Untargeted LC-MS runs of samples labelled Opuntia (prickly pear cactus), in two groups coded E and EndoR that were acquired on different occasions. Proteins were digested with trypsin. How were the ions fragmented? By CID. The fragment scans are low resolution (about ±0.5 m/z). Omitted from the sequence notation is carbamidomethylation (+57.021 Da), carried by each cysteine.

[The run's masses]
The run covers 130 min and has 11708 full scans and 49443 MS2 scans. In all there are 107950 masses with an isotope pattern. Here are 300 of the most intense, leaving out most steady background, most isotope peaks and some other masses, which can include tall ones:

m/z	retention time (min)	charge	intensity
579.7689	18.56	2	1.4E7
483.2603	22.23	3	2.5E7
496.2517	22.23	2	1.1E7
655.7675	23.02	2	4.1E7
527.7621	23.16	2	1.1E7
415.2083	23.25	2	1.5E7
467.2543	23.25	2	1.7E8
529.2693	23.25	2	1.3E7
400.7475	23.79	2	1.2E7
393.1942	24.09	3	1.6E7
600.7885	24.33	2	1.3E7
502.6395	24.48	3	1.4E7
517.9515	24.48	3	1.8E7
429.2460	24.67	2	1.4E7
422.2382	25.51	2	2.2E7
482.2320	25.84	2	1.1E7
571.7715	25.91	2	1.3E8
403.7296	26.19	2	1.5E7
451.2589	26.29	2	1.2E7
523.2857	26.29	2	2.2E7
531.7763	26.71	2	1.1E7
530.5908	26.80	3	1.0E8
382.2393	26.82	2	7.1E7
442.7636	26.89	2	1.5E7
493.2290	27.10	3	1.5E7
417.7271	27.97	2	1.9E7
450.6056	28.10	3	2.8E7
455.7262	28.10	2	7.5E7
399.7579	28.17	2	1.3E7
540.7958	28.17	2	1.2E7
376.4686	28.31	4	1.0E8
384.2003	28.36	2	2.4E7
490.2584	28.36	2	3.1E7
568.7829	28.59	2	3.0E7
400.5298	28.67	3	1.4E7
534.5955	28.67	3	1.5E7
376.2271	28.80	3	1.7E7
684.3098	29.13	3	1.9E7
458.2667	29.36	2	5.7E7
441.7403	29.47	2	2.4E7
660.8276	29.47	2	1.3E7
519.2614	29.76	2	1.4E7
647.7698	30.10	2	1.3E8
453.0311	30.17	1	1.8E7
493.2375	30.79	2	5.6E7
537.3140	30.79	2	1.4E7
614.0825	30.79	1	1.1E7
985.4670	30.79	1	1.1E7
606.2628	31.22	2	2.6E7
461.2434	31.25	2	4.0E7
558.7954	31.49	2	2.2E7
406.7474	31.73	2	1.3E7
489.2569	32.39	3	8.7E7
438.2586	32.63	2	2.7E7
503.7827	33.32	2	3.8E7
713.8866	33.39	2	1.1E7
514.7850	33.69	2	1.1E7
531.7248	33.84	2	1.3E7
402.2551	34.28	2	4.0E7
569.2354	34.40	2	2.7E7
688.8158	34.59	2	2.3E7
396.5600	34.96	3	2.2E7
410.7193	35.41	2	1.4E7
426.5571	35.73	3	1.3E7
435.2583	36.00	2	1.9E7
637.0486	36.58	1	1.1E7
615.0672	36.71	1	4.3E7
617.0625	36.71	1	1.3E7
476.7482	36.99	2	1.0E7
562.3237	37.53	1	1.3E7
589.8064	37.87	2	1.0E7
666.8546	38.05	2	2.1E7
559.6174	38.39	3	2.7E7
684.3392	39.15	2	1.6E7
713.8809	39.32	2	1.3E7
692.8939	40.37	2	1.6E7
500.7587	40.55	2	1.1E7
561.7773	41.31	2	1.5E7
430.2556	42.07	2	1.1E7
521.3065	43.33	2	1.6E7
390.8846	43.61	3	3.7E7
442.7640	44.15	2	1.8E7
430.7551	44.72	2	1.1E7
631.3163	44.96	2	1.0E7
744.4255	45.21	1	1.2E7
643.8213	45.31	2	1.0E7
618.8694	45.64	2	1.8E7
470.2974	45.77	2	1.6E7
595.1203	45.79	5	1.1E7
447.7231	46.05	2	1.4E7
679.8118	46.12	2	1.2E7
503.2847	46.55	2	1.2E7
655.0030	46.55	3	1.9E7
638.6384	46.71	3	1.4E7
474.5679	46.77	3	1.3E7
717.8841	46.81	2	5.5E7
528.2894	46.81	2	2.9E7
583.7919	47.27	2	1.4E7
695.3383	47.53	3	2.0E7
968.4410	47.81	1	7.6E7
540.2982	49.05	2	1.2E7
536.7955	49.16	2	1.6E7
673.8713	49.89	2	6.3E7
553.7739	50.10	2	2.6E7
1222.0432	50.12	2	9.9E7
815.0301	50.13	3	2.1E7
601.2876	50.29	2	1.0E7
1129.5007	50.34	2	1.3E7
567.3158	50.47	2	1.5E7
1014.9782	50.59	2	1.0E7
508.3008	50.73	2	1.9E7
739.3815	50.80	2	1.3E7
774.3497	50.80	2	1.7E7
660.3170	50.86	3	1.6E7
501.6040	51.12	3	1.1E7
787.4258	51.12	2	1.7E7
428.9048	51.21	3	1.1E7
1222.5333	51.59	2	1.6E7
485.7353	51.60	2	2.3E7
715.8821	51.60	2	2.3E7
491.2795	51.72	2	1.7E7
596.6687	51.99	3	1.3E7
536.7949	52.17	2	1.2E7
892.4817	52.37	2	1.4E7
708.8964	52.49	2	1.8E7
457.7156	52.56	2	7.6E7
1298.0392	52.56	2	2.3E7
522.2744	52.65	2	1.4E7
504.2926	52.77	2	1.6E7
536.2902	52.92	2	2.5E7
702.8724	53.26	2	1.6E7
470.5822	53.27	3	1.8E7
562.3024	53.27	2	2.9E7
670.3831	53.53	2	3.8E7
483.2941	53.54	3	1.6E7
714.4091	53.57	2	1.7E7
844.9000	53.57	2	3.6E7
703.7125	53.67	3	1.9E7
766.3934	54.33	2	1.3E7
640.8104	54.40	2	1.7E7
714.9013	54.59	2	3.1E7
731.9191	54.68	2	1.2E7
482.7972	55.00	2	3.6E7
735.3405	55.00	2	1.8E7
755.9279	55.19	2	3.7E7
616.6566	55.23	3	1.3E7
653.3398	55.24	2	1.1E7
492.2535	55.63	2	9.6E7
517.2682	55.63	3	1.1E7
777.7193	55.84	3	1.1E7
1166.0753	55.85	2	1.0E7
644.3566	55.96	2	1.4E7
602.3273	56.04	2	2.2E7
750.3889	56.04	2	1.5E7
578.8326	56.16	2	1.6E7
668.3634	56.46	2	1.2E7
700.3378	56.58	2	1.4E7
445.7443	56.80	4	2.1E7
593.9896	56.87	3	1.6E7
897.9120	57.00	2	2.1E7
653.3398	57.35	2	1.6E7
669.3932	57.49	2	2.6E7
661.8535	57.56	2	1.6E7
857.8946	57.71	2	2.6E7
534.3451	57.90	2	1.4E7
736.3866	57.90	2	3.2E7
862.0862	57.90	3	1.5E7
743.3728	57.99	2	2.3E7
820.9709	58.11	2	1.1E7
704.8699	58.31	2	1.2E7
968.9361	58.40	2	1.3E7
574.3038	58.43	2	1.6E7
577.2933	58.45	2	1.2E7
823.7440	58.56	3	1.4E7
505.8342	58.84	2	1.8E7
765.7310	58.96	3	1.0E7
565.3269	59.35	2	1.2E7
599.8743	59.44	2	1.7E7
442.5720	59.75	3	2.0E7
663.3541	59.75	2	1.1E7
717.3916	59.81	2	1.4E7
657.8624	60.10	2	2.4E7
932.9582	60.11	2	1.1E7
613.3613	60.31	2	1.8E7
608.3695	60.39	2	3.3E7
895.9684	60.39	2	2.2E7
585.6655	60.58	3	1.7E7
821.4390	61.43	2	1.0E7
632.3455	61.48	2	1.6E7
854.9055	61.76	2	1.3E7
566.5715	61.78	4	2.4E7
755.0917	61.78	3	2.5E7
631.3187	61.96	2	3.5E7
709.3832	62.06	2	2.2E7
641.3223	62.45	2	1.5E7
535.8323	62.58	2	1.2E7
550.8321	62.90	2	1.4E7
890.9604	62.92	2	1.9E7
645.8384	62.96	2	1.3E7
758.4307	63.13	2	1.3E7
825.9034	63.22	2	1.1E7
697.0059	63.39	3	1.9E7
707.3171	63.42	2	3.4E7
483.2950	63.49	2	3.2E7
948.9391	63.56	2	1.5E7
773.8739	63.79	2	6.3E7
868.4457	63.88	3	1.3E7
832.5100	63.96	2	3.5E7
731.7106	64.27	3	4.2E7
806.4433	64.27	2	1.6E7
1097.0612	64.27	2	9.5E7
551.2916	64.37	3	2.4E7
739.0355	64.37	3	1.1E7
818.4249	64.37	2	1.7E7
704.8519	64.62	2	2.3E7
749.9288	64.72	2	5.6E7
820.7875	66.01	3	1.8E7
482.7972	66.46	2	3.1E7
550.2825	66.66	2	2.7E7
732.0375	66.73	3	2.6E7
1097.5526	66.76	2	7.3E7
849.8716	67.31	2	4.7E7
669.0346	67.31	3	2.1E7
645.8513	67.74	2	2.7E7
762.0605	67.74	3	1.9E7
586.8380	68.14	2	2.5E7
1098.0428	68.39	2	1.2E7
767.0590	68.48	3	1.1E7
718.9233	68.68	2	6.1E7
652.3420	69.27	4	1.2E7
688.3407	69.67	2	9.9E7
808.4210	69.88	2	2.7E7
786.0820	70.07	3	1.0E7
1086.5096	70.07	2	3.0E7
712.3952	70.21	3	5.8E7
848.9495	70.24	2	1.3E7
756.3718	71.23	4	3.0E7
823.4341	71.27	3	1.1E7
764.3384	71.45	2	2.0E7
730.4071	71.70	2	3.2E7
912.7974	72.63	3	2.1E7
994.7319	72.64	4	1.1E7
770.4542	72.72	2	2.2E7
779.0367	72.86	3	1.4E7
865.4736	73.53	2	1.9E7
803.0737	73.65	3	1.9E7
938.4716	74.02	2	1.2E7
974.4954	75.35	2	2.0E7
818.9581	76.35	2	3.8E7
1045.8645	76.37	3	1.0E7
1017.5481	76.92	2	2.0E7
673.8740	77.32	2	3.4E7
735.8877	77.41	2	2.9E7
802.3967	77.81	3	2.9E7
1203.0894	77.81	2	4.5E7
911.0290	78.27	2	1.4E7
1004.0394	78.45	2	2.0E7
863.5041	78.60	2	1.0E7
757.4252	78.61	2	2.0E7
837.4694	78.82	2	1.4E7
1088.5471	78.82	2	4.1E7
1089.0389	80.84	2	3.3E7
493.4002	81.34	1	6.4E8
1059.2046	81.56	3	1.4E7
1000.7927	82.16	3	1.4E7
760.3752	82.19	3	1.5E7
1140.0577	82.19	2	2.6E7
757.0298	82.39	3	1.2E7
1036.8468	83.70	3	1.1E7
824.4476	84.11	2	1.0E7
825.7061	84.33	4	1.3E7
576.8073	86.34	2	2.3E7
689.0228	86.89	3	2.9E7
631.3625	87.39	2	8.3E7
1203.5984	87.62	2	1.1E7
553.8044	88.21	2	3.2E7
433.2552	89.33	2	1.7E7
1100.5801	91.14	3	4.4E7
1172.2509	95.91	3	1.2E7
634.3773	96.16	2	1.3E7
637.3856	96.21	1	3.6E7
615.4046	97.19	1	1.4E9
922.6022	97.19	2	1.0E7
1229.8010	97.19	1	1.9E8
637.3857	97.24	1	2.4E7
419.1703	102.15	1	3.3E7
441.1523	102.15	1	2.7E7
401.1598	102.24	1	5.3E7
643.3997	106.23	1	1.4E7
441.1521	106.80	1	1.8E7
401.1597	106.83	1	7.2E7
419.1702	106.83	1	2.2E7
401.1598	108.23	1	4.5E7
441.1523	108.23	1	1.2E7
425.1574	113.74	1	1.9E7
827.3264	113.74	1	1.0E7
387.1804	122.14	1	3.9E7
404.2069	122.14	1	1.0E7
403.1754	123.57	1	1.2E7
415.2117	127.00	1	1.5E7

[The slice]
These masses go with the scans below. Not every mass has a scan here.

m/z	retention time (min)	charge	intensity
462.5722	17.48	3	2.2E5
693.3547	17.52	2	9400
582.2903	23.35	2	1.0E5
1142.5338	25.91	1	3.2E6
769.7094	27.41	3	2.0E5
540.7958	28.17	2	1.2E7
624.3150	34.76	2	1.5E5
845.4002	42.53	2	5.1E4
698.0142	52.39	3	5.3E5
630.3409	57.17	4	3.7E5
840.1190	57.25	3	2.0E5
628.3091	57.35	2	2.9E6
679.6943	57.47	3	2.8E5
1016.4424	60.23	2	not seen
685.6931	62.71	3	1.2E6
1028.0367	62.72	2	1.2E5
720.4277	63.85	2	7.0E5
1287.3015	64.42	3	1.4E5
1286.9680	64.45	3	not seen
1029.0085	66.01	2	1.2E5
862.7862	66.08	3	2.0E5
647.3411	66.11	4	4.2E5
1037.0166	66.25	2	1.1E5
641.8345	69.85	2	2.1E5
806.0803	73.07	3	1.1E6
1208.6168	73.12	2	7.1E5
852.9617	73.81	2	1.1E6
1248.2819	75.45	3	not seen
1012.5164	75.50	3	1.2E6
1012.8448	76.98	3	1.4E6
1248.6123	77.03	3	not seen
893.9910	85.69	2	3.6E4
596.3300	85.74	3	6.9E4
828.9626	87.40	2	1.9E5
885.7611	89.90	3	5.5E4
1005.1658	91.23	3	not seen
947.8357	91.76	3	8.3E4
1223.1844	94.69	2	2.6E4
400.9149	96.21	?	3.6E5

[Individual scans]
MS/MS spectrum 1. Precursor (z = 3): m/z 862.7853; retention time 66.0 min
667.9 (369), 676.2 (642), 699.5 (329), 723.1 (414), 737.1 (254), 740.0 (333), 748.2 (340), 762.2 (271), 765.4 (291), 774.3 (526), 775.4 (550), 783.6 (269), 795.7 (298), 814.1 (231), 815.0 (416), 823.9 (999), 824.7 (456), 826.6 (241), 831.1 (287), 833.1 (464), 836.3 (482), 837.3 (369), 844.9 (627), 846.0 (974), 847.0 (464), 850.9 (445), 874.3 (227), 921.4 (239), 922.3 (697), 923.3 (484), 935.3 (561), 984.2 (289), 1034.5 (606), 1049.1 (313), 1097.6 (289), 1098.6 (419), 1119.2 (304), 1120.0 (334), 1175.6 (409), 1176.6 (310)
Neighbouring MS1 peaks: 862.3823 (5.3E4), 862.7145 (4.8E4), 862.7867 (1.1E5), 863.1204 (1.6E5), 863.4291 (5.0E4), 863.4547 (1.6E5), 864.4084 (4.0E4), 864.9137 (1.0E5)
Annotated peaks:
922.3 y8
1119.2 y21++
1175.6 y22++ +I
667.9 b12++
740.0 b14++ +GS
783.6 b15++ +S
833.1 b16++ +V
935.3 b18++ +GF
1049.1 b20++ +VE
814.1 b23+++ +TLE
923.3 y8 isotope
Ranking: {"VHILTDGRDVLDGSSVGFVETLEK": 0.90}

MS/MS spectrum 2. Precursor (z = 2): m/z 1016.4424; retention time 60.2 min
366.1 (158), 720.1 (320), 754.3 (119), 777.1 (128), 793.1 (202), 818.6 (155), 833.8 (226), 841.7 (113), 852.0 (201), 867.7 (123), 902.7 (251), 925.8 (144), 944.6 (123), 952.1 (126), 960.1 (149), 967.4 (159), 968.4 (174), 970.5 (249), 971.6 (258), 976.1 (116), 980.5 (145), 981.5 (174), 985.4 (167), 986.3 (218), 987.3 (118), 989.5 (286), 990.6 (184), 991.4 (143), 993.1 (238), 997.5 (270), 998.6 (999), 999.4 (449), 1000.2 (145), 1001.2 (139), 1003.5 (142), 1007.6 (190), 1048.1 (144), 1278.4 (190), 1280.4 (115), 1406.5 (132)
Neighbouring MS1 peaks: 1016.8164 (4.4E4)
Annotated peaks:
720.1 y6
1278.4 y11
1406.5 y12 +Q
833.8 y14++ +ME
902.7 y15++ +H
960.1 y16++ +D
366.1 b3 +(ac)-ADH
754.3 b6 +MEQ
970.5 b8 +SE
1007.6 precursor-H2O++
Ranking: {"(ac)-ADHMEQSETQIMEEVGR": 0.99}

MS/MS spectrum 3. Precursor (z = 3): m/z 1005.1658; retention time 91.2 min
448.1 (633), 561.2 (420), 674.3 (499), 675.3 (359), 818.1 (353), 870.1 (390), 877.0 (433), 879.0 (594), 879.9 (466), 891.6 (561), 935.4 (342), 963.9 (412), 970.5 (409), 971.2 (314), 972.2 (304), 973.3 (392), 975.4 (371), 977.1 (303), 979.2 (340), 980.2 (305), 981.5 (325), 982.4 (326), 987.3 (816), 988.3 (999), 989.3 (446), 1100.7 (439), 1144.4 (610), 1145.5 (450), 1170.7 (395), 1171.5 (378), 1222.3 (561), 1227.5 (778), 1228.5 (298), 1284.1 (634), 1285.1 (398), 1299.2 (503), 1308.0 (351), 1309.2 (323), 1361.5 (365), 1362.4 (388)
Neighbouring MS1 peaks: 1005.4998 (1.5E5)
Annotated peaks:
448.1 y4
561.2 y5 +L
674.3 y6 +L
1144.4 y11
973.3 y20++
1308.0 y26++
879.0 b19++
935.4 b20++ +L
963.9 b21++ +G
1170.7 b25++
1227.5 b26++ +L
1284.1 b27++ +L
1145.5 y11 isotope
Ranking: {"GGPGMPEMLTPTSAIMGAGLGQDVALLTDGR": 0.90}

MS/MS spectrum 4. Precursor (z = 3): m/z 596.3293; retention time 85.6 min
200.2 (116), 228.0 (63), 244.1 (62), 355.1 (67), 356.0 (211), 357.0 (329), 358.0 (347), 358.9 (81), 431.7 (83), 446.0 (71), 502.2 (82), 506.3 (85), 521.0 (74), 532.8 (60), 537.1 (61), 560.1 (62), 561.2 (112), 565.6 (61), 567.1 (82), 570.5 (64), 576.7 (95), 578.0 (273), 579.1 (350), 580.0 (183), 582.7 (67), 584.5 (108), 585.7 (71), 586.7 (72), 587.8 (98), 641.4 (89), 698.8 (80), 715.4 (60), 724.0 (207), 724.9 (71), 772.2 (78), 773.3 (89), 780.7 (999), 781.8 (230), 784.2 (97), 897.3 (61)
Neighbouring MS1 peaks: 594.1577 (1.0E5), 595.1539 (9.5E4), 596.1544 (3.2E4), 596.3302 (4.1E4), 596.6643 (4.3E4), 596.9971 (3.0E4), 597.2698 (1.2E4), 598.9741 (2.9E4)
Annotated peaks:
244.1 y2 +PK
506.3 y4 +FD
784.2 y6 +DY
897.3 y7 +L
724.0 y12++
780.7 y13++ +L
228.0 b2 +NL
446.0 b8++
502.2 b9++ +L
641.4 b11++ +DY
200.2 a2
Ranking: {"NLLSLHVLLDYFDPK": 0.99}

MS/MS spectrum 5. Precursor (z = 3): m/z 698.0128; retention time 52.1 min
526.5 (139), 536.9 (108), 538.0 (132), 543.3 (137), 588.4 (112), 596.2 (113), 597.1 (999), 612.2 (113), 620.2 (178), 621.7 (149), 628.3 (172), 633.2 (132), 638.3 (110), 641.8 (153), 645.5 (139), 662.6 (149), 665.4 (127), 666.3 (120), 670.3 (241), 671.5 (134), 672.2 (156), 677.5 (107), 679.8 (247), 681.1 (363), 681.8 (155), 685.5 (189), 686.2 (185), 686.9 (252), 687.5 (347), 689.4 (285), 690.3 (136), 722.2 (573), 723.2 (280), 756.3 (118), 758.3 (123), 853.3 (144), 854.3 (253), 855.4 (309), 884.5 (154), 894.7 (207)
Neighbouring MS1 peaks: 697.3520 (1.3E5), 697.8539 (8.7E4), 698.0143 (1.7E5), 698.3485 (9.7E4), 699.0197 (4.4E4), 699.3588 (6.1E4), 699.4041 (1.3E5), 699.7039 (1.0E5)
Annotated peaks:
665.4 y5
722.2 y6 +G
853.3 y7 +M
884.5 y16++
597.1 b6
620.2 b12++
723.2 y6 isotope
Ranking: {"VKPSNAAELESLMGPEEYK": 0.90}

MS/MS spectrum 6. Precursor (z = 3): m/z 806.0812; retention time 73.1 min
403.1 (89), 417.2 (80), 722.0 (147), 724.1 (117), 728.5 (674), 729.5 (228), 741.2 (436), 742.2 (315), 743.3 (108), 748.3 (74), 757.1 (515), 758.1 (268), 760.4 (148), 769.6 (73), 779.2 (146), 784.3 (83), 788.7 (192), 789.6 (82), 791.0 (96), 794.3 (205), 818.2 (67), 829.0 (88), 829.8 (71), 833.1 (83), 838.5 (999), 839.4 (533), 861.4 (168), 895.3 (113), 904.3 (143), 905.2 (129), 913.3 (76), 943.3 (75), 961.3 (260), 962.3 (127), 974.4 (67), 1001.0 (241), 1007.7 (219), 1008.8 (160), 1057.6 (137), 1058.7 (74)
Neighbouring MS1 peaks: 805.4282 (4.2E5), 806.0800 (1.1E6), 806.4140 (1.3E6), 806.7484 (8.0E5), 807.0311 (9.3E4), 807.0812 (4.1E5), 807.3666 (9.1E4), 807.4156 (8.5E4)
Annotated peaks:
417.2 y3 +IER
760.4 y6 +TEL
861.4 y7 +T
974.4 y8 +I
728.5 y13++
757.1 y14++ +G
838.5 y15++ +Y
895.3 y16++ +I
1007.7 y18++ +PQ
403.1 b4
741.2 b7 +PQI
904.3 b8 +Y
961.3 b9 +G
722.0 b14++
829.0 b16++ +IT
943.3 b9-H2O
962.3 b9 isotope
Ranking: {"SSLDPQIYGPPESAITTELIER": 0.90}

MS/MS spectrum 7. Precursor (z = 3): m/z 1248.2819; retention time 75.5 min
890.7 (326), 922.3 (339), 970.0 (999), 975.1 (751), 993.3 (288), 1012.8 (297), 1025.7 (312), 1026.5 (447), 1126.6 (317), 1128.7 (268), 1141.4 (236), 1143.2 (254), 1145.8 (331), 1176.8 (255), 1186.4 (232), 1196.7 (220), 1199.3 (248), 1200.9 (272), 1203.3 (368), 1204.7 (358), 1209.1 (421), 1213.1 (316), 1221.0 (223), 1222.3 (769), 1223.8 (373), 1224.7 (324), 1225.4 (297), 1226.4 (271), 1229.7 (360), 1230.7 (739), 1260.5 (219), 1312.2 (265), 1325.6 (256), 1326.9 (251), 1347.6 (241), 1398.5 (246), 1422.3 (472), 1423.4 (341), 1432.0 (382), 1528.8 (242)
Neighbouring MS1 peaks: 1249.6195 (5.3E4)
Annotated peaks:
922.3 y9
993.3 y10 +A
1203.3 y12 +PL
1260.5 y13 +G
1347.6 y14 +S
1025.7 y20++
1422.3 y27++
1186.4 y12-NH3
1312.2 y25-H2O++
Ranking: {"VEEISQTIDSENFTVQNSVQFSGPLATTSLSTNAK": 0.90}

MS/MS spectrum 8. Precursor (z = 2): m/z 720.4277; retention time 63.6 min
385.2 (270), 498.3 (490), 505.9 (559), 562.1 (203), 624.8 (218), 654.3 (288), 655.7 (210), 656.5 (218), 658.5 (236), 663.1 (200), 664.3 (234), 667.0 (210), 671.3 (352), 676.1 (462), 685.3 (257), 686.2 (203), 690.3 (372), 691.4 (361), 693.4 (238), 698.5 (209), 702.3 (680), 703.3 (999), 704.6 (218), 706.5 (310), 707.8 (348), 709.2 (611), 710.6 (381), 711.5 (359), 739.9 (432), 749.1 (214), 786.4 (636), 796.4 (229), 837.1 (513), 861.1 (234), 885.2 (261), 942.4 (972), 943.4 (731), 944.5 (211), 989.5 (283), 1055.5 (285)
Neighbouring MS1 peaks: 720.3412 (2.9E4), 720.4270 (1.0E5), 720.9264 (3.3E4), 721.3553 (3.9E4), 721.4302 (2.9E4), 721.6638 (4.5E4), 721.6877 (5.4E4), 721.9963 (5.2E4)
Annotated peaks:
671.3 y7
786.4 y8 +D
942.4 y10 +GV
1055.5 y11 +I
664.3 y14++ +SAL
385.2 b4
498.3 b5 +I
654.3 b7 +GV
943.4 y10 isotope
Ranking: {"ISALIGVDPVAGLSK": 0.90}

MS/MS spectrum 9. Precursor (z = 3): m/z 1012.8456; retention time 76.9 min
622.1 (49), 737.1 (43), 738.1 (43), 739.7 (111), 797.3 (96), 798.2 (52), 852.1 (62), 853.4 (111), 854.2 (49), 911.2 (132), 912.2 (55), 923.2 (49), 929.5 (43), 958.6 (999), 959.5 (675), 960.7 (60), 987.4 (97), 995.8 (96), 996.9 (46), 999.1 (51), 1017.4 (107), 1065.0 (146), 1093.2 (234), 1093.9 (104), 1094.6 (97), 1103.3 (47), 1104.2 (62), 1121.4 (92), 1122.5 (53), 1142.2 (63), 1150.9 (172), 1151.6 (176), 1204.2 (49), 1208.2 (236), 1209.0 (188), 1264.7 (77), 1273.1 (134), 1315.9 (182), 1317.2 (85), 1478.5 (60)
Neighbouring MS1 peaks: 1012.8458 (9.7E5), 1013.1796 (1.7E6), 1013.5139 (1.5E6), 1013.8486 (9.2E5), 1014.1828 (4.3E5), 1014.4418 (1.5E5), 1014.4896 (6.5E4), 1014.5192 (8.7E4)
Annotated peaks:
797.3 y7
739.7 y13++
853.4 y15++ +VE
1065.0 y19++
1093.2 y20++ +G
1150.9 y21++ +N(deam)
1208.2 y22++ +D
1315.9 y24++ +SQ
911.2 y25+++ +T
622.1 b6
737.1 b7 +D
852.1 b8 +N(deam)
1121.4 b11 +GLV
999.1 y18-H2O++
1103.3 b11-H2O
1273.1 b24-H2O++
958.6 y17++ or y27+++
798.2 y7 isotope
1122.5 b11 isotope
Ranking: {"YAATSQDN(deam)GLVPIVEPEILLDGEHGIER": 0.85, "other": 0.15}

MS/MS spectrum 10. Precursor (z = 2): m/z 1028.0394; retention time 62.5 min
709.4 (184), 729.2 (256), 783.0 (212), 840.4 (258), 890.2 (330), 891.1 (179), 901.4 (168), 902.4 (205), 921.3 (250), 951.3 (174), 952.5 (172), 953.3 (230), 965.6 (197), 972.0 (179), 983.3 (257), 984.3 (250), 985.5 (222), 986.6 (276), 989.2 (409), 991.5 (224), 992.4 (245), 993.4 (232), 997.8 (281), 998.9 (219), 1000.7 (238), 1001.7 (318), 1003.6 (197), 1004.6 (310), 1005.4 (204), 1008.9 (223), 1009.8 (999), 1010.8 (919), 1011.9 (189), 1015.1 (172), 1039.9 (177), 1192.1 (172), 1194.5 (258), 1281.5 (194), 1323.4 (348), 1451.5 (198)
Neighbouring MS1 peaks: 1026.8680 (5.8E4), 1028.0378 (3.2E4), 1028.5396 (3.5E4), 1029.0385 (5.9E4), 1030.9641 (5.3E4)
Annotated peaks:
709.4 y5
951.3 y7 +LE
1194.5 y9 +DQ
1323.4 y10 +E
1451.5 y11 +K
783.0 y12++ +L
Ranking: {"ITLYLKEDQLEYLEER": 0.90}

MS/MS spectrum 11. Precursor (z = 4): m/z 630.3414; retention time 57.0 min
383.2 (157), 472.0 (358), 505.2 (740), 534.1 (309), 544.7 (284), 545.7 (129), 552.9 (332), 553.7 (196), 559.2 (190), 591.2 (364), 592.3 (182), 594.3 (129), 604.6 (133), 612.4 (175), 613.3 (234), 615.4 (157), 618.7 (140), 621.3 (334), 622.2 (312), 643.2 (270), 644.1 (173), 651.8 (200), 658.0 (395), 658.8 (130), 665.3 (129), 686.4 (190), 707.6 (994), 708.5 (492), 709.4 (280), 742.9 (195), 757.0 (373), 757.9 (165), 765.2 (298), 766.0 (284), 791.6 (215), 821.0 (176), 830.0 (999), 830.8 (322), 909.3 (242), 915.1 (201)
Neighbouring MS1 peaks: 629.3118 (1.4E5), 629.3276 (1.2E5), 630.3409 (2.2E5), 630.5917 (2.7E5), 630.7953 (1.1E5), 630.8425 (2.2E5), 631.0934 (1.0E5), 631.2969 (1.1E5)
Annotated peaks:
591.2 y5
383.2 b7++
552.9 b10++ +PEL
658.0 b12++ +PL
707.6 b13++ +V
472.0 b13+++
757.0 b14++ +V
505.2 b14+++
534.1 b15+++ +S
915.1 b17++ +DN
791.6 b15-H2O++ or b22+++
592.3 y5 isotope
Ranking: {"GHKIETVPELPLVVSDNVESVEK": 0.99}

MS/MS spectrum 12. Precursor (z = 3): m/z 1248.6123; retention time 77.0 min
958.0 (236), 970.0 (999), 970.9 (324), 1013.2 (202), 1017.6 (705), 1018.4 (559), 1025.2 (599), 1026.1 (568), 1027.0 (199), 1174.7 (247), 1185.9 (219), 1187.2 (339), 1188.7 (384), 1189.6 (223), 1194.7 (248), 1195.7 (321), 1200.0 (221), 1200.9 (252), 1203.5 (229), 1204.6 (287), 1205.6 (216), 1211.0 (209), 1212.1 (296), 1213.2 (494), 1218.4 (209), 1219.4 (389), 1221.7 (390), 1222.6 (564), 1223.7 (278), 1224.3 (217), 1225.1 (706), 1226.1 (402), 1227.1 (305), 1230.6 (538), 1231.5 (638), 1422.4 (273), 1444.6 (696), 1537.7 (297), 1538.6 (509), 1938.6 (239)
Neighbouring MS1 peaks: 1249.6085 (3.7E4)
Annotated peaks: no assignments
Ranking: none found

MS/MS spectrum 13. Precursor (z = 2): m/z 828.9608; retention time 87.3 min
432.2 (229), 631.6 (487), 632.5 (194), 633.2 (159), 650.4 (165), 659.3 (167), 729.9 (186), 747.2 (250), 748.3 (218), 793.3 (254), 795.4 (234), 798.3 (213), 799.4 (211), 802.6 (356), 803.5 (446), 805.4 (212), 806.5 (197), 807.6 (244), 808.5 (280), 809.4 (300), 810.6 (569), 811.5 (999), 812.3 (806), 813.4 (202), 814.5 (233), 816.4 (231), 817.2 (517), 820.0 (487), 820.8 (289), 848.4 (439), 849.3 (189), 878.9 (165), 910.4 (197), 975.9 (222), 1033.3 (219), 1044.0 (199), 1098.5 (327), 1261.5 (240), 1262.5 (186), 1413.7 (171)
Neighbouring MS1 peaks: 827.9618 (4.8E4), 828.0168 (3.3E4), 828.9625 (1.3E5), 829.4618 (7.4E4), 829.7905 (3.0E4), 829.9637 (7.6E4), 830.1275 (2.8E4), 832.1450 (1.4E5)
Annotated peaks:
432.2 y4
747.2 y7 +DTV
848.4 y8 +T
809.4 b8
910.4 b9 +T
820.0 precursor-H2O++
849.3 y8 isotope
Ranking: {"GLIAIDLLTDTVDAAR": 0.90}

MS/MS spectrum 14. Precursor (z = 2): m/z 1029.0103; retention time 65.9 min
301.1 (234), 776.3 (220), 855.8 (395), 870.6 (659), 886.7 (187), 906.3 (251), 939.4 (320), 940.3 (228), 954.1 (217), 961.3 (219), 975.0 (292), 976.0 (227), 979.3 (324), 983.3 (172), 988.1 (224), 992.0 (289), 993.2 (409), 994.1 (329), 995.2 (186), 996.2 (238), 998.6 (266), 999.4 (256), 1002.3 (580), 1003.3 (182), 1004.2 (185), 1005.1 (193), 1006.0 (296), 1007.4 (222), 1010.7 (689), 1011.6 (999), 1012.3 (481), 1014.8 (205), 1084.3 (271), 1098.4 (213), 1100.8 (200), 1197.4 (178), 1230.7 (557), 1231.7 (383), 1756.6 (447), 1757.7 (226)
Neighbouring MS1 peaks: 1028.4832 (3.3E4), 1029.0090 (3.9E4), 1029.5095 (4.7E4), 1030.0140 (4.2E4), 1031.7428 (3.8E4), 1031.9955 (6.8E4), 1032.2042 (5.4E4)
Annotated peaks:
301.1 y3 +PGK
776.3 y7
939.4 y8 +Y
979.3 y17++
1756.6 b15
940.3 y8 isotope
1757.7 b15 isotope
Ranking: {"VTTTQTEDELYQSFLPGK": 0.90}

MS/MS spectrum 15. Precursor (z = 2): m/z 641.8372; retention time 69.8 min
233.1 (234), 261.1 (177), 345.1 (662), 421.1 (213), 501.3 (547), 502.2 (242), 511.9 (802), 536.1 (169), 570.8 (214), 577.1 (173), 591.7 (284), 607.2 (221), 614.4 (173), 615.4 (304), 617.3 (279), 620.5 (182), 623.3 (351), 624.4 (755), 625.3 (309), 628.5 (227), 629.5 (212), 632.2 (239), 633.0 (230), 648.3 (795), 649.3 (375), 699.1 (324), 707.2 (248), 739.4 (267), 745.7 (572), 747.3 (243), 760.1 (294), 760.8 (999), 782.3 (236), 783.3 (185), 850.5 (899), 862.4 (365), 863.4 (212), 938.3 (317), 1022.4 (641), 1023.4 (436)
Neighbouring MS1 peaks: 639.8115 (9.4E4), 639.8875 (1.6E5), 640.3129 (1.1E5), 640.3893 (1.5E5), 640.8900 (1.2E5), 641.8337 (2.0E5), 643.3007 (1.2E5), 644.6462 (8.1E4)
Annotated peaks:
345.1 y3 +GLR
501.3 y5 +GV
648.3 y6 +F
747.3 y7 +V
862.4 y8 +D
1022.4 y9 +C
511.9 y9++
261.1 b2 +FL
421.1 b3 +C
536.1 b4 +D
782.3 b6 +VF
938.3 b8 +GV
233.1 a2
607.2 a5
502.2 y5 isotope
649.3 y6 isotope
863.4 y8 isotope
1023.4 y9 isotope
Ranking: {"FLCDVFGVGLR": 0.99}

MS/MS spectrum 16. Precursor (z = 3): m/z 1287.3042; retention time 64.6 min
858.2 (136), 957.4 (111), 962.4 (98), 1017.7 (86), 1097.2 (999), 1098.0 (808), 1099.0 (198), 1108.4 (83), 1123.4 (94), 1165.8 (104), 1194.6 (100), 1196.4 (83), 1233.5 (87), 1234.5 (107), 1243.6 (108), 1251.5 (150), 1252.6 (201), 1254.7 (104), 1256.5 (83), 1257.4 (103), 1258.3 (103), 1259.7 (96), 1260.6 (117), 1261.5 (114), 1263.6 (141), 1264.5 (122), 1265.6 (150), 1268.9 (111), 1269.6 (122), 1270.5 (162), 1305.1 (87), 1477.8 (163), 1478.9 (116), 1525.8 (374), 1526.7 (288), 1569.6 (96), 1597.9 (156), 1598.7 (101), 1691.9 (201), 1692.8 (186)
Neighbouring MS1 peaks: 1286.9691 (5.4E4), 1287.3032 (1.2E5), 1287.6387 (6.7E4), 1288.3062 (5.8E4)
Annotated peaks:
1123.4 y10
1194.6 y11 +A
1254.7 y23++
1305.1 y24++ +T
1525.8 y29++
1569.6 y30++ +S
1597.9 y31++ +G
1691.9 y33++ +ST
Ranking: {"EAYISTGSPSGSITTDEKPSIEGQ(deam)EVAQTTFTDGIIK at M+1": 0.65, "EAYISTGSPSGSITTDEKPSIEGQEVAQ(deam)TTFTDGIIK at M+1": 0.10, "EAYISTGSPSGSITTDEKPSIEGQEVAQTTFTDGIIK at M+2": 0.05, "other": 0.20}
The extra dalton could be deamidation or an isotope peak.

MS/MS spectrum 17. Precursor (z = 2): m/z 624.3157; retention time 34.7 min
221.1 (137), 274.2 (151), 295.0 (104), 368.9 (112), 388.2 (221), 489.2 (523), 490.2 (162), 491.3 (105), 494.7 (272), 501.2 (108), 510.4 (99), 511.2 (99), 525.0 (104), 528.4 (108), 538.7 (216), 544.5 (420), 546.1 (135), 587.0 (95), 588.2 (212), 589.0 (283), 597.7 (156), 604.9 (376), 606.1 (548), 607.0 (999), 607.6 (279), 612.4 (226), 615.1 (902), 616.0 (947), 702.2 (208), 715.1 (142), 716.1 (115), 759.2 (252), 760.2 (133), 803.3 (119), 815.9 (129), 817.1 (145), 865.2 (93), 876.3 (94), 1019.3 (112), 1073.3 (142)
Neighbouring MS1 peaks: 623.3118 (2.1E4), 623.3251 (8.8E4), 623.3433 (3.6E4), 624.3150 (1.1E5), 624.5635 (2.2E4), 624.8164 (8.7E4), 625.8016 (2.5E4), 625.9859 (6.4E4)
Annotated peaks:
274.2 y2 +VR
388.2 y3 +N
489.2 y4 +T
588.2 y5 +V
702.2 y6 +N
803.3 y7 +T
1019.3 y9 +DT
510.4 y9++
546.1 b5
759.2 b7 +NV
1073.3 b10 +TNV
615.1 precursor-H2O++
616.0 precursor-NH3++
490.2 y4 isotope
760.2 b7 isotope
Ranking: {"DLDTTNVTNVR": 0.99}

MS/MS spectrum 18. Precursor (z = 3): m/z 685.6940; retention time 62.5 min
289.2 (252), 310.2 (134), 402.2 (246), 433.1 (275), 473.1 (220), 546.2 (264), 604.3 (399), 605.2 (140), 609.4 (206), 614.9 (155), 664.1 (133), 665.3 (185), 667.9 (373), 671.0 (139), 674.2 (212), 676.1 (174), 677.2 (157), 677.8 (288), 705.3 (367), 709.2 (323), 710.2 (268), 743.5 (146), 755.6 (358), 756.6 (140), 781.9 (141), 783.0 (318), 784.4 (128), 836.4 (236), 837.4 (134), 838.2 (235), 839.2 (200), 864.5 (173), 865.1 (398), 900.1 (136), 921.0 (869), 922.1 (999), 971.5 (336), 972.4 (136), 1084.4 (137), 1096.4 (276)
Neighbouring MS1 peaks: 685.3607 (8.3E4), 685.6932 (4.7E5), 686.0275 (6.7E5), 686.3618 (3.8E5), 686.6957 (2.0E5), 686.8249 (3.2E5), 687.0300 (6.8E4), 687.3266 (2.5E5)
Annotated peaks:
433.1 y3 +EER
546.2 y4 +L
709.2 y5 +Y
838.2 y6 +E
783.0 y12++
864.5 y13++ +Y
921.0 y14++ +L
971.5 y15++ +T
604.3 b5
609.4 b10++
674.2 b11++ +E
755.6 b12++ +Y
310.2 b3-H2O
473.1 b4-H2O
605.2 b5 isotope
Ranking: {"ITLYLKEDQLEYLEER": 0.99}

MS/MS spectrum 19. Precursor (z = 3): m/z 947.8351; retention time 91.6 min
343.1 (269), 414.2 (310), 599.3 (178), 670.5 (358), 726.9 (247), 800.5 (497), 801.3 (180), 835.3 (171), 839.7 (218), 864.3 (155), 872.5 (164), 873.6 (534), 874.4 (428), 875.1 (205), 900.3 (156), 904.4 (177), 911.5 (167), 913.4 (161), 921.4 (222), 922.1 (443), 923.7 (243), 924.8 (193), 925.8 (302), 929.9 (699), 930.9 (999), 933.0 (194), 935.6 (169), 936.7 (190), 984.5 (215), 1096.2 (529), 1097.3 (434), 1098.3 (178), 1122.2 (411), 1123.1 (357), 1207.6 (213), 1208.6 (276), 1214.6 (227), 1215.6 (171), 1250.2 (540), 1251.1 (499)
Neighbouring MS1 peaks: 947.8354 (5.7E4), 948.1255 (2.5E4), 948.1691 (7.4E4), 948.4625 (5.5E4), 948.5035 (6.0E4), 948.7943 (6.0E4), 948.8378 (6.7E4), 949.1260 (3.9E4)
Annotated peaks:
343.1 y3 +PAR
414.2 y4 +A
599.3 y6 +GQ
984.5 y10
1207.6 y23++
929.9 b17++
1122.2 b21++
1214.6 b23++ +GQ
1250.2 b24++ +A
Ranking: {"ANIEPSLVQEVFFGNVLSANLGQAPAR": 0.60, "other": 0.40}

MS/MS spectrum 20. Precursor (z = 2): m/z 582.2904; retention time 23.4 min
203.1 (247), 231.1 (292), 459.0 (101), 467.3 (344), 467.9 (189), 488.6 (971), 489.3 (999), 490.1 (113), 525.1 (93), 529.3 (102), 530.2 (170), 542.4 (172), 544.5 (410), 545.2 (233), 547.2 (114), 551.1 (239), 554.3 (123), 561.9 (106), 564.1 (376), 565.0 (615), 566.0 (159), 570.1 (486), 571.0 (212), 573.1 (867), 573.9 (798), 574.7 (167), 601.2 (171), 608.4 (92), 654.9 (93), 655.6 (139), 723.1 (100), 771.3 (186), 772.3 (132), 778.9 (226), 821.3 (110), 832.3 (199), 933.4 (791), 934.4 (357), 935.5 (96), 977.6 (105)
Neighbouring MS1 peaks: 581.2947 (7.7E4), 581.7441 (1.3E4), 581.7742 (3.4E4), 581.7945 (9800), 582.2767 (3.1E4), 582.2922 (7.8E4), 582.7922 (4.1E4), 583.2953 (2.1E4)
Annotated peaks:
832.3 y8
933.4 y9 +T
467.3 y9++
231.1 b2 +MV
601.2 b6-NH3
203.1 a2
573.1 precursor-H2O++
934.4 y9 isotope
Ranking: {"MVTGDNINTAK": 0.35, "other": 0.65}

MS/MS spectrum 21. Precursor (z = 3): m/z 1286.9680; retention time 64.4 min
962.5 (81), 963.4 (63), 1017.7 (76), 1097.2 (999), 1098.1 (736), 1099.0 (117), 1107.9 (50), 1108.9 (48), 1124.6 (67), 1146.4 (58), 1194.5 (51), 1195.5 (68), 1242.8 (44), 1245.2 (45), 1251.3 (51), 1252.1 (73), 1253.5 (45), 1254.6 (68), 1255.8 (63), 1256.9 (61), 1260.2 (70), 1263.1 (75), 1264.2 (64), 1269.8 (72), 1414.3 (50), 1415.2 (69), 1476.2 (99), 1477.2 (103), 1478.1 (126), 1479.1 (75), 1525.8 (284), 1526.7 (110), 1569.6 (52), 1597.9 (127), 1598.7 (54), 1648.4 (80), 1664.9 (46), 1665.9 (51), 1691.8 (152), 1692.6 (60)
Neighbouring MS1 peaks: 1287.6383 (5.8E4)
Annotated peaks:
1124.6 y10
1254.6 y23++
1477.2 y28++
1525.8 y29++ +P
1569.6 y30++ +S
1597.9 y31++ +G
1648.4 y32++ +T
1691.8 y33++ +S
Ranking: {"EAYISTGSPSGSITTDEKPSIEGQEVAQ(deam)TTFTDGIIK": 0.55, "EAYISTGSPSGSITTDEKPSIEGQ(deam)EVAQTTFTDGIIK": 0.20, "other": 0.25}
Too few site-determining ions to place the modification firmly.

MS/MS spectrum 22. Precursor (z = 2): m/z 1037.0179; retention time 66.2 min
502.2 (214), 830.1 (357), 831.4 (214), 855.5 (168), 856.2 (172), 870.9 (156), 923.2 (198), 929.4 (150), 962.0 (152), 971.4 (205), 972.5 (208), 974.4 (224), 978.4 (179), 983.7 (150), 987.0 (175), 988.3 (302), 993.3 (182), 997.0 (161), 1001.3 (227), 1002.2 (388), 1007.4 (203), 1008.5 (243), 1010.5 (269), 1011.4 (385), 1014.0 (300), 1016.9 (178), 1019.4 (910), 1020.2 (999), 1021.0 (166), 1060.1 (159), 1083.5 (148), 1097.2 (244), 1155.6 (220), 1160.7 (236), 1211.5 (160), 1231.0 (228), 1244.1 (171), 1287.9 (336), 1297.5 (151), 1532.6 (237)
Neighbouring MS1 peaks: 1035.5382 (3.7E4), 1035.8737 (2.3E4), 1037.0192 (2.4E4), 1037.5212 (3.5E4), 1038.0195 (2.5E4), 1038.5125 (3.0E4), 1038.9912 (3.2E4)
Annotated peaks:
502.2 y4
830.1 y7 +SQI
929.4 y8 +V
1287.9 y11 +QDD
923.2 y16++
1011.4 b9-H2O
Ranking: {"VEVDVDEQDDVSQILLEK": 0.90}

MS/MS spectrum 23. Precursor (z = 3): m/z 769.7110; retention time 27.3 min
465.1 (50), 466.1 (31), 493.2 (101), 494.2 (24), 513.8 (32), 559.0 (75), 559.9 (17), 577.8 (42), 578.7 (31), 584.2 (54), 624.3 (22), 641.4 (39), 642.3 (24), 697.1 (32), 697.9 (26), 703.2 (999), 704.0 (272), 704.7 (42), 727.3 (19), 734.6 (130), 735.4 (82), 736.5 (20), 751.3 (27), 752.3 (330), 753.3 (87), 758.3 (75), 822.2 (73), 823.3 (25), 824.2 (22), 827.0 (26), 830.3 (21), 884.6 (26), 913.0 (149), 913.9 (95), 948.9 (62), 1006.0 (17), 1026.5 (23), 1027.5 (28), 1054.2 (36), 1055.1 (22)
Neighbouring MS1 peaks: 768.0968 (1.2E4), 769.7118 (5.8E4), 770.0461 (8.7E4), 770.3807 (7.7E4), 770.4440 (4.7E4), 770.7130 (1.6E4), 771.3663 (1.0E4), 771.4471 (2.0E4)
Annotated peaks:
830.3 y8
1026.5 y10 +PV
734.6 y14++
827.0 y16++ +NA
884.6 y17++ +D
913.0 y18++ +G
1054.2 y21++ +PNA
703.2 y21+++
641.4 b13++
751.3 b8-H2O
752.3 b8-NH3
753.3 b8-NH3 isotope
Ranking: {"EAPNAGDNAPSEKPVGEPVETAK": 0.99}

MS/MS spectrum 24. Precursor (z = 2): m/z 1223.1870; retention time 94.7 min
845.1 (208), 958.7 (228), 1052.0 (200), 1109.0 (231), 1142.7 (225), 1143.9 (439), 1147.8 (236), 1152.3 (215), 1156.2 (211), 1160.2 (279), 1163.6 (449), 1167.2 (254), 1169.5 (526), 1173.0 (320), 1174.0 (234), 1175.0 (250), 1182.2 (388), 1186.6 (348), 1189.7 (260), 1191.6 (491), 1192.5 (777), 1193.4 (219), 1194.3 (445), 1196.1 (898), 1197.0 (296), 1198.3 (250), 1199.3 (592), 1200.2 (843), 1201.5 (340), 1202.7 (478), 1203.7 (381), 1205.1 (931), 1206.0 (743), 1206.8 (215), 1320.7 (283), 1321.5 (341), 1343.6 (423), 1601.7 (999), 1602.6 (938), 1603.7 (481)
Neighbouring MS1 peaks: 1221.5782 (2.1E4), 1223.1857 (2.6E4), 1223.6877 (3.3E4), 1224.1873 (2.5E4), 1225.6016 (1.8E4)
Annotated peaks:
1320.7 y12
1601.7 y15 +PAI
1602.6 y15 isotope
Ranking: {"LDSTVLSQPAIYVTSLAAVEVLR": 0.55, "other": 0.45}

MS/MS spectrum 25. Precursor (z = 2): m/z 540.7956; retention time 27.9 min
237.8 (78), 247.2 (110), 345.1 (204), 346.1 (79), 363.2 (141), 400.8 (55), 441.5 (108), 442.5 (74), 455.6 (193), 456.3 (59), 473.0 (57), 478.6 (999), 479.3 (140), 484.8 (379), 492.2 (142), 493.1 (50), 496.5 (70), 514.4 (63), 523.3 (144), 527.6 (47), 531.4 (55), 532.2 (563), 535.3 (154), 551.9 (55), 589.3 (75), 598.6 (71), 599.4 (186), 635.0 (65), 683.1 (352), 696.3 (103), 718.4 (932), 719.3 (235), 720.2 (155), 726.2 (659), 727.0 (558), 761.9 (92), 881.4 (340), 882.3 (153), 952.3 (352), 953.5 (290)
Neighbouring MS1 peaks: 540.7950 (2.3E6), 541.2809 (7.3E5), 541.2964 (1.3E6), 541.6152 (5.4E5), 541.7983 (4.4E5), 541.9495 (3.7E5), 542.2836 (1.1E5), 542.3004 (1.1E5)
Annotated peaks:
492.2 y4
718.4 y6 +PE
881.4 y7 +Y
441.5 y7++
952.3 y8 +A
363.2 b3 +KAY
589.3 b5 +PE
345.1 b3-H2O
532.2 precursor-H2O++
493.1 y4 isotope
719.3 y6 isotope
882.3 y7 isotope
Ranking: {"KAYPEAFVR": 0.75, "other": 0.25}

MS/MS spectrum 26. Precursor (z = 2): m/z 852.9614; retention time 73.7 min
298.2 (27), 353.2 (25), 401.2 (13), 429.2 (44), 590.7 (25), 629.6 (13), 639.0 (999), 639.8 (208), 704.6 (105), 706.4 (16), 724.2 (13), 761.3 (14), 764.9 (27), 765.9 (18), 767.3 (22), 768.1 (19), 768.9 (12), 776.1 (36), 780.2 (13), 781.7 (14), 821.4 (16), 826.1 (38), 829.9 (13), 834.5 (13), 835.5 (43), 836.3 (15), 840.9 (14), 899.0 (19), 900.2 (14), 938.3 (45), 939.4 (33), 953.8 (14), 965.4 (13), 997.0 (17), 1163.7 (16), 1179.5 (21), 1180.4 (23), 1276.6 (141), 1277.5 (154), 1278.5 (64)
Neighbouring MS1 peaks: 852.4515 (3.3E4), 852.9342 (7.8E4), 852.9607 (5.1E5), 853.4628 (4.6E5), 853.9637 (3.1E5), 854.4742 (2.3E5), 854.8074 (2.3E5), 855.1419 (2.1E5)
Annotated peaks:
938.3 y8
1179.5 y11 +PGS
590.7 y11++
1276.6 y12 +P
639.0 y12++
704.6 y13++ +M
298.2 b3 +LAL
429.2 b4 +M
767.3 b8
939.4 y8 isotope
Ranking: {"LALMPPGSPSGLFYVR": 0.90}

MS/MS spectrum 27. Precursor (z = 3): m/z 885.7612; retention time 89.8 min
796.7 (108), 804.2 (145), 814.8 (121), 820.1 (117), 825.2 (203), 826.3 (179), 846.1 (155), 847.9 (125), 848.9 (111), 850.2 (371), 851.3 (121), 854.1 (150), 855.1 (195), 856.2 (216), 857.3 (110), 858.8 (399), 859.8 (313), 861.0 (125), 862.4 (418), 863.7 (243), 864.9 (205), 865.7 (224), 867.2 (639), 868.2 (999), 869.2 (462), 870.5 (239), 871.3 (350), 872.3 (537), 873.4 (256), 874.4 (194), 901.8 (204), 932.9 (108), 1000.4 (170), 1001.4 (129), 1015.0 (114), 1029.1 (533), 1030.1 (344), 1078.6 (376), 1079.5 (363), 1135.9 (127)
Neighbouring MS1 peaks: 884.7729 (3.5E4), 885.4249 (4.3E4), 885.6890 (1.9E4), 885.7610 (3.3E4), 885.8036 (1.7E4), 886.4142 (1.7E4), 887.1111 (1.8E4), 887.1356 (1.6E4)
Annotated peaks:
1029.1 y18++
1078.6 y19++ +V
1000.4 y17++ or b20++
Ranking: {"AAGADIVGGDDLIEQIKEGFMDFDK at M+1": 0.60, "other": 0.40}

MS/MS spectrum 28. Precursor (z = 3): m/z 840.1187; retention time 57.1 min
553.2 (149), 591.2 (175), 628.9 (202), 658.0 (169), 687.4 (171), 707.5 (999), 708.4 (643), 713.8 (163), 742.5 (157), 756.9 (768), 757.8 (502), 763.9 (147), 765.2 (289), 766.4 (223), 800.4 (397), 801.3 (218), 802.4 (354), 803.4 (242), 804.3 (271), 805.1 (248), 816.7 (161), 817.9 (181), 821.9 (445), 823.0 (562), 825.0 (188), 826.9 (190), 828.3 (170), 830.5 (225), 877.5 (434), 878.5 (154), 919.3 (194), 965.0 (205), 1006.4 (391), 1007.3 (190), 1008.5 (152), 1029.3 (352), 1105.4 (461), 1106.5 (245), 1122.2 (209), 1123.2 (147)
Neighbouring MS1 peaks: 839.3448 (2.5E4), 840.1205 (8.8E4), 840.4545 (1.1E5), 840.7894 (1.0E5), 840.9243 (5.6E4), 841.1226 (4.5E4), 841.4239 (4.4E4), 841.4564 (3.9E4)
The same neutral mass as scan 11, in a different charge state and at about the same time. Recurring here: scan 11's b12++, b13++, b14++ and y5.
Annotated peaks:
591.2 y5
804.3 y7 +NV
919.3 y8 +D
1006.4 y9 +S
1105.4 y10 +V
877.5 y16++
765.2 b7
658.0 b12++
707.5 b13++ +V
756.9 b14++ +V
800.4 b15++ +S
1029.3 b19++
1122.2 b21++ +SV
553.2 y10++ or b10++
1007.3 y9 isotope
1106.5 y10 isotope
Ranking: {"GHKIETVPELPLVVSDNVESVEK": 0.90}

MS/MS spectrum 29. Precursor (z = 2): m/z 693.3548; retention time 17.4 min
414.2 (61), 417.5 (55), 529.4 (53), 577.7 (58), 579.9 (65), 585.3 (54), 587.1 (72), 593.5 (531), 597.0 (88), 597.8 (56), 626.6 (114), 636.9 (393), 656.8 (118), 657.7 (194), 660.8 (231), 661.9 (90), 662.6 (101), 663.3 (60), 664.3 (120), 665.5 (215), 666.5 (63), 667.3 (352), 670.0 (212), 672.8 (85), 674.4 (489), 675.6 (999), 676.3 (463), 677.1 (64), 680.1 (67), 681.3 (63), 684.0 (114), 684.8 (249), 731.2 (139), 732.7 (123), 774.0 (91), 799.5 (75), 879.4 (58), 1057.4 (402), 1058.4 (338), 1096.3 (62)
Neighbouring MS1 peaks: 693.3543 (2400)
Annotated peaks:
587.1 y5
674.4 y6 +S
731.2 y7 +G
1057.4 y10 +PTQ
529.4 y10++
593.5 y11++ +K
636.9 y12++ +S
799.5 b8
879.4 b9-NH3
1058.4 y10 isotope
Ranking: {"ISKPTQGSPAEDR": 0.99}

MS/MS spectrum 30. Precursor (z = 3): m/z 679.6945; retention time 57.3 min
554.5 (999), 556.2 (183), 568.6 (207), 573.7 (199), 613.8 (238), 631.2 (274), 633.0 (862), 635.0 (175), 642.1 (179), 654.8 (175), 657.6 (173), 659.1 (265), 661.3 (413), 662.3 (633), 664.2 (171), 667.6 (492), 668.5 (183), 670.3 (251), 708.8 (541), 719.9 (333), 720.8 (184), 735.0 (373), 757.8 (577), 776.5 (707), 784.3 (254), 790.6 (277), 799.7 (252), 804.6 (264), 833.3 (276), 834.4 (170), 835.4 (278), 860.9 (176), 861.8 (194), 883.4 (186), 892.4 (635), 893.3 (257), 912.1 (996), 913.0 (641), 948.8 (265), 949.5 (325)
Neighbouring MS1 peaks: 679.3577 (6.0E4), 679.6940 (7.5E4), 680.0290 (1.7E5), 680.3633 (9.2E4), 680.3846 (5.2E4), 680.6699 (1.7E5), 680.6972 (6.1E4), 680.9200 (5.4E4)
Annotated peaks: no assignments
Ranking: unidentified

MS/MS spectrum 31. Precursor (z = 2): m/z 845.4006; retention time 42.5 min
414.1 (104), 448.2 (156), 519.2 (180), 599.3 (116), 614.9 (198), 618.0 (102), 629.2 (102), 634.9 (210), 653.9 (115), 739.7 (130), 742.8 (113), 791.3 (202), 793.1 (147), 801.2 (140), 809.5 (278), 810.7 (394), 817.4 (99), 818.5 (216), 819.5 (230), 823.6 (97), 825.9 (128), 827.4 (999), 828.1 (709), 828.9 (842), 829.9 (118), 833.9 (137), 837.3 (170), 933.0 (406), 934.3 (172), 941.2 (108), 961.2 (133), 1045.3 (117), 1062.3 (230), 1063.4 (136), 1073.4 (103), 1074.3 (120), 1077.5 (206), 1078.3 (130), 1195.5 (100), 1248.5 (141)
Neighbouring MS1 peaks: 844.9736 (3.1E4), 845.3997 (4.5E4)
Annotated peaks:
448.2 y4
519.2 y5 +A
618.0 y6 +V
933.0 y9 +AED
1062.3 y10 +E
1248.5 y12 +SV
828.1 b8
1045.3 y10-NH3
414.1 a4
1063.4 y10 isotope
Ranking: {"LNDVSVEAEDVAGESR": 0.90}

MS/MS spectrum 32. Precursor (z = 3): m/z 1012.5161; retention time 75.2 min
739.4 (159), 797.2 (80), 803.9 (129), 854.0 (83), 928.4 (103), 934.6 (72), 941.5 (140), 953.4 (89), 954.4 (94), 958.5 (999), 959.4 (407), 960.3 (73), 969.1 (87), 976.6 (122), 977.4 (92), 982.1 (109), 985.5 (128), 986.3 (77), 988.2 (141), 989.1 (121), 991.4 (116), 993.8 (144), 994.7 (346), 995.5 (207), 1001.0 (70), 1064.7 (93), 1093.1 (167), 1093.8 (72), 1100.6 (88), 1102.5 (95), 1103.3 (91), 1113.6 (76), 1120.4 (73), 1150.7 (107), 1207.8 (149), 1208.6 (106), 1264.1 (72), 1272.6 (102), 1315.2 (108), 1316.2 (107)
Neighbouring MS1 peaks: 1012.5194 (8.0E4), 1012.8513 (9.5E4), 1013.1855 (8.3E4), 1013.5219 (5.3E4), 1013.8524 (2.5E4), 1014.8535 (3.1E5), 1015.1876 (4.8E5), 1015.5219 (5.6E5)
Compared with scan 9, this peptide measures about 0.99 Da lighter. Shared peaks include scan 9's y7, y13++, y19++, y20++ and y22++.
Annotated peaks:
797.2 y7
739.4 y13++
803.9 y14++ +E
958.5 y17++ +PIV
1064.7 y19++ +LV
1093.1 y20++ +G
1207.8 y22++ +DN
1315.2 y24++ +SQ
934.6 y26+++ +AT
1102.5 b11-H2O
Ranking: {"YAATSQDNGLVPIVEPEILLDGEHGIER": 0.90}

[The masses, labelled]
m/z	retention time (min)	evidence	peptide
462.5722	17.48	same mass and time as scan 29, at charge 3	ISKPTQGSPAEDR
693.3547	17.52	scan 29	ISKPTQGSPAEDR
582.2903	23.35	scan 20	MVTGDNINTAK (only a guess)
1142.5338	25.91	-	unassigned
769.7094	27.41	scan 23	EAPNAGDNAPSEKPVGEPVETAK
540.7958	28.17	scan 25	KAYPEAFVR (uncertain)
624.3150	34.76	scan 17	DLDTTNVTNVR
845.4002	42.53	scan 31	LNDVSVEAEDVAGESR
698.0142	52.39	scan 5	VKPSNAAELESLMGPEEYK
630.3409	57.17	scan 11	GHKIETVPELPLVVSDNVESVEK
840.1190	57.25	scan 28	GHKIETVPELPLVVSDNVESVEK
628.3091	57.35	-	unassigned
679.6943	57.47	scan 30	unassigned
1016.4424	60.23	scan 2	(ac)-ADHMEQSETQIMEEVGR
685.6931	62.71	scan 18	ITLYLKEDQLEYLEER
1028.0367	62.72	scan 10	ITLYLKEDQLEYLEER
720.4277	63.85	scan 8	ISALIGVDPVAGLSK
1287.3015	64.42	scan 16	EAYISTGSPSGSITTDEKPSIEGQ(deam)EVAQTTFTDGIIK at M+1 (uncertain)
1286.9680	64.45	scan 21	EAYISTGSPSGSITTDEKPSIEGQEVAQ(deam)TTFTDGIIK (uncertain)
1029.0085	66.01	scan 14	VTTTQTEDELYQSFLPGK
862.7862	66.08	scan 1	VHILTDGRDVLDGSSVGFVETLEK
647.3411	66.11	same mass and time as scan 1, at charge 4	VHILTDGRDVLDGSSVGFVETLEK
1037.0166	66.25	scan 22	VEVDVDEQDDVSQILLEK
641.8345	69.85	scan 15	FLCDVFGVGLR
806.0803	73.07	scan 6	SSLDPQIYGPPESAITTELIER
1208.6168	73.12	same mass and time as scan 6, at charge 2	SSLDPQIYGPPESAITTELIER
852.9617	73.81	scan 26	LALMPPGSPSGLFYVR
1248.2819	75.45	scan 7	VEEISQTIDSENFTVQNSVQFSGPLATTSLSTNAK
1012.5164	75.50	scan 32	YAATSQDNGLVPIVEPEILLDGEHGIER
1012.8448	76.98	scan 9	YAATSQDN(deam)GLVPIVEPEILLDGEHGIER
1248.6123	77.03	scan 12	unassigned
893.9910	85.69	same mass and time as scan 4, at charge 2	NLLSLHVLLDYFDPK
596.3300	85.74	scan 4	NLLSLHVLLDYFDPK
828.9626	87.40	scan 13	GLIAIDLLTDTVDAAR
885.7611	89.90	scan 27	AAGADIVGGDDLIEQIKEGFMDFDK at M+1 (uncertain)
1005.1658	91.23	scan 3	GGPGMPEMLTPTSAIMGAGLGQDVALLTDGR
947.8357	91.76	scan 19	ANIEPSLVQEVFFGNVLSANLGQAPAR (uncertain)
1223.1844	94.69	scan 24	LDSTVLSQPAIYVTSLAAVEVLR (uncertain)
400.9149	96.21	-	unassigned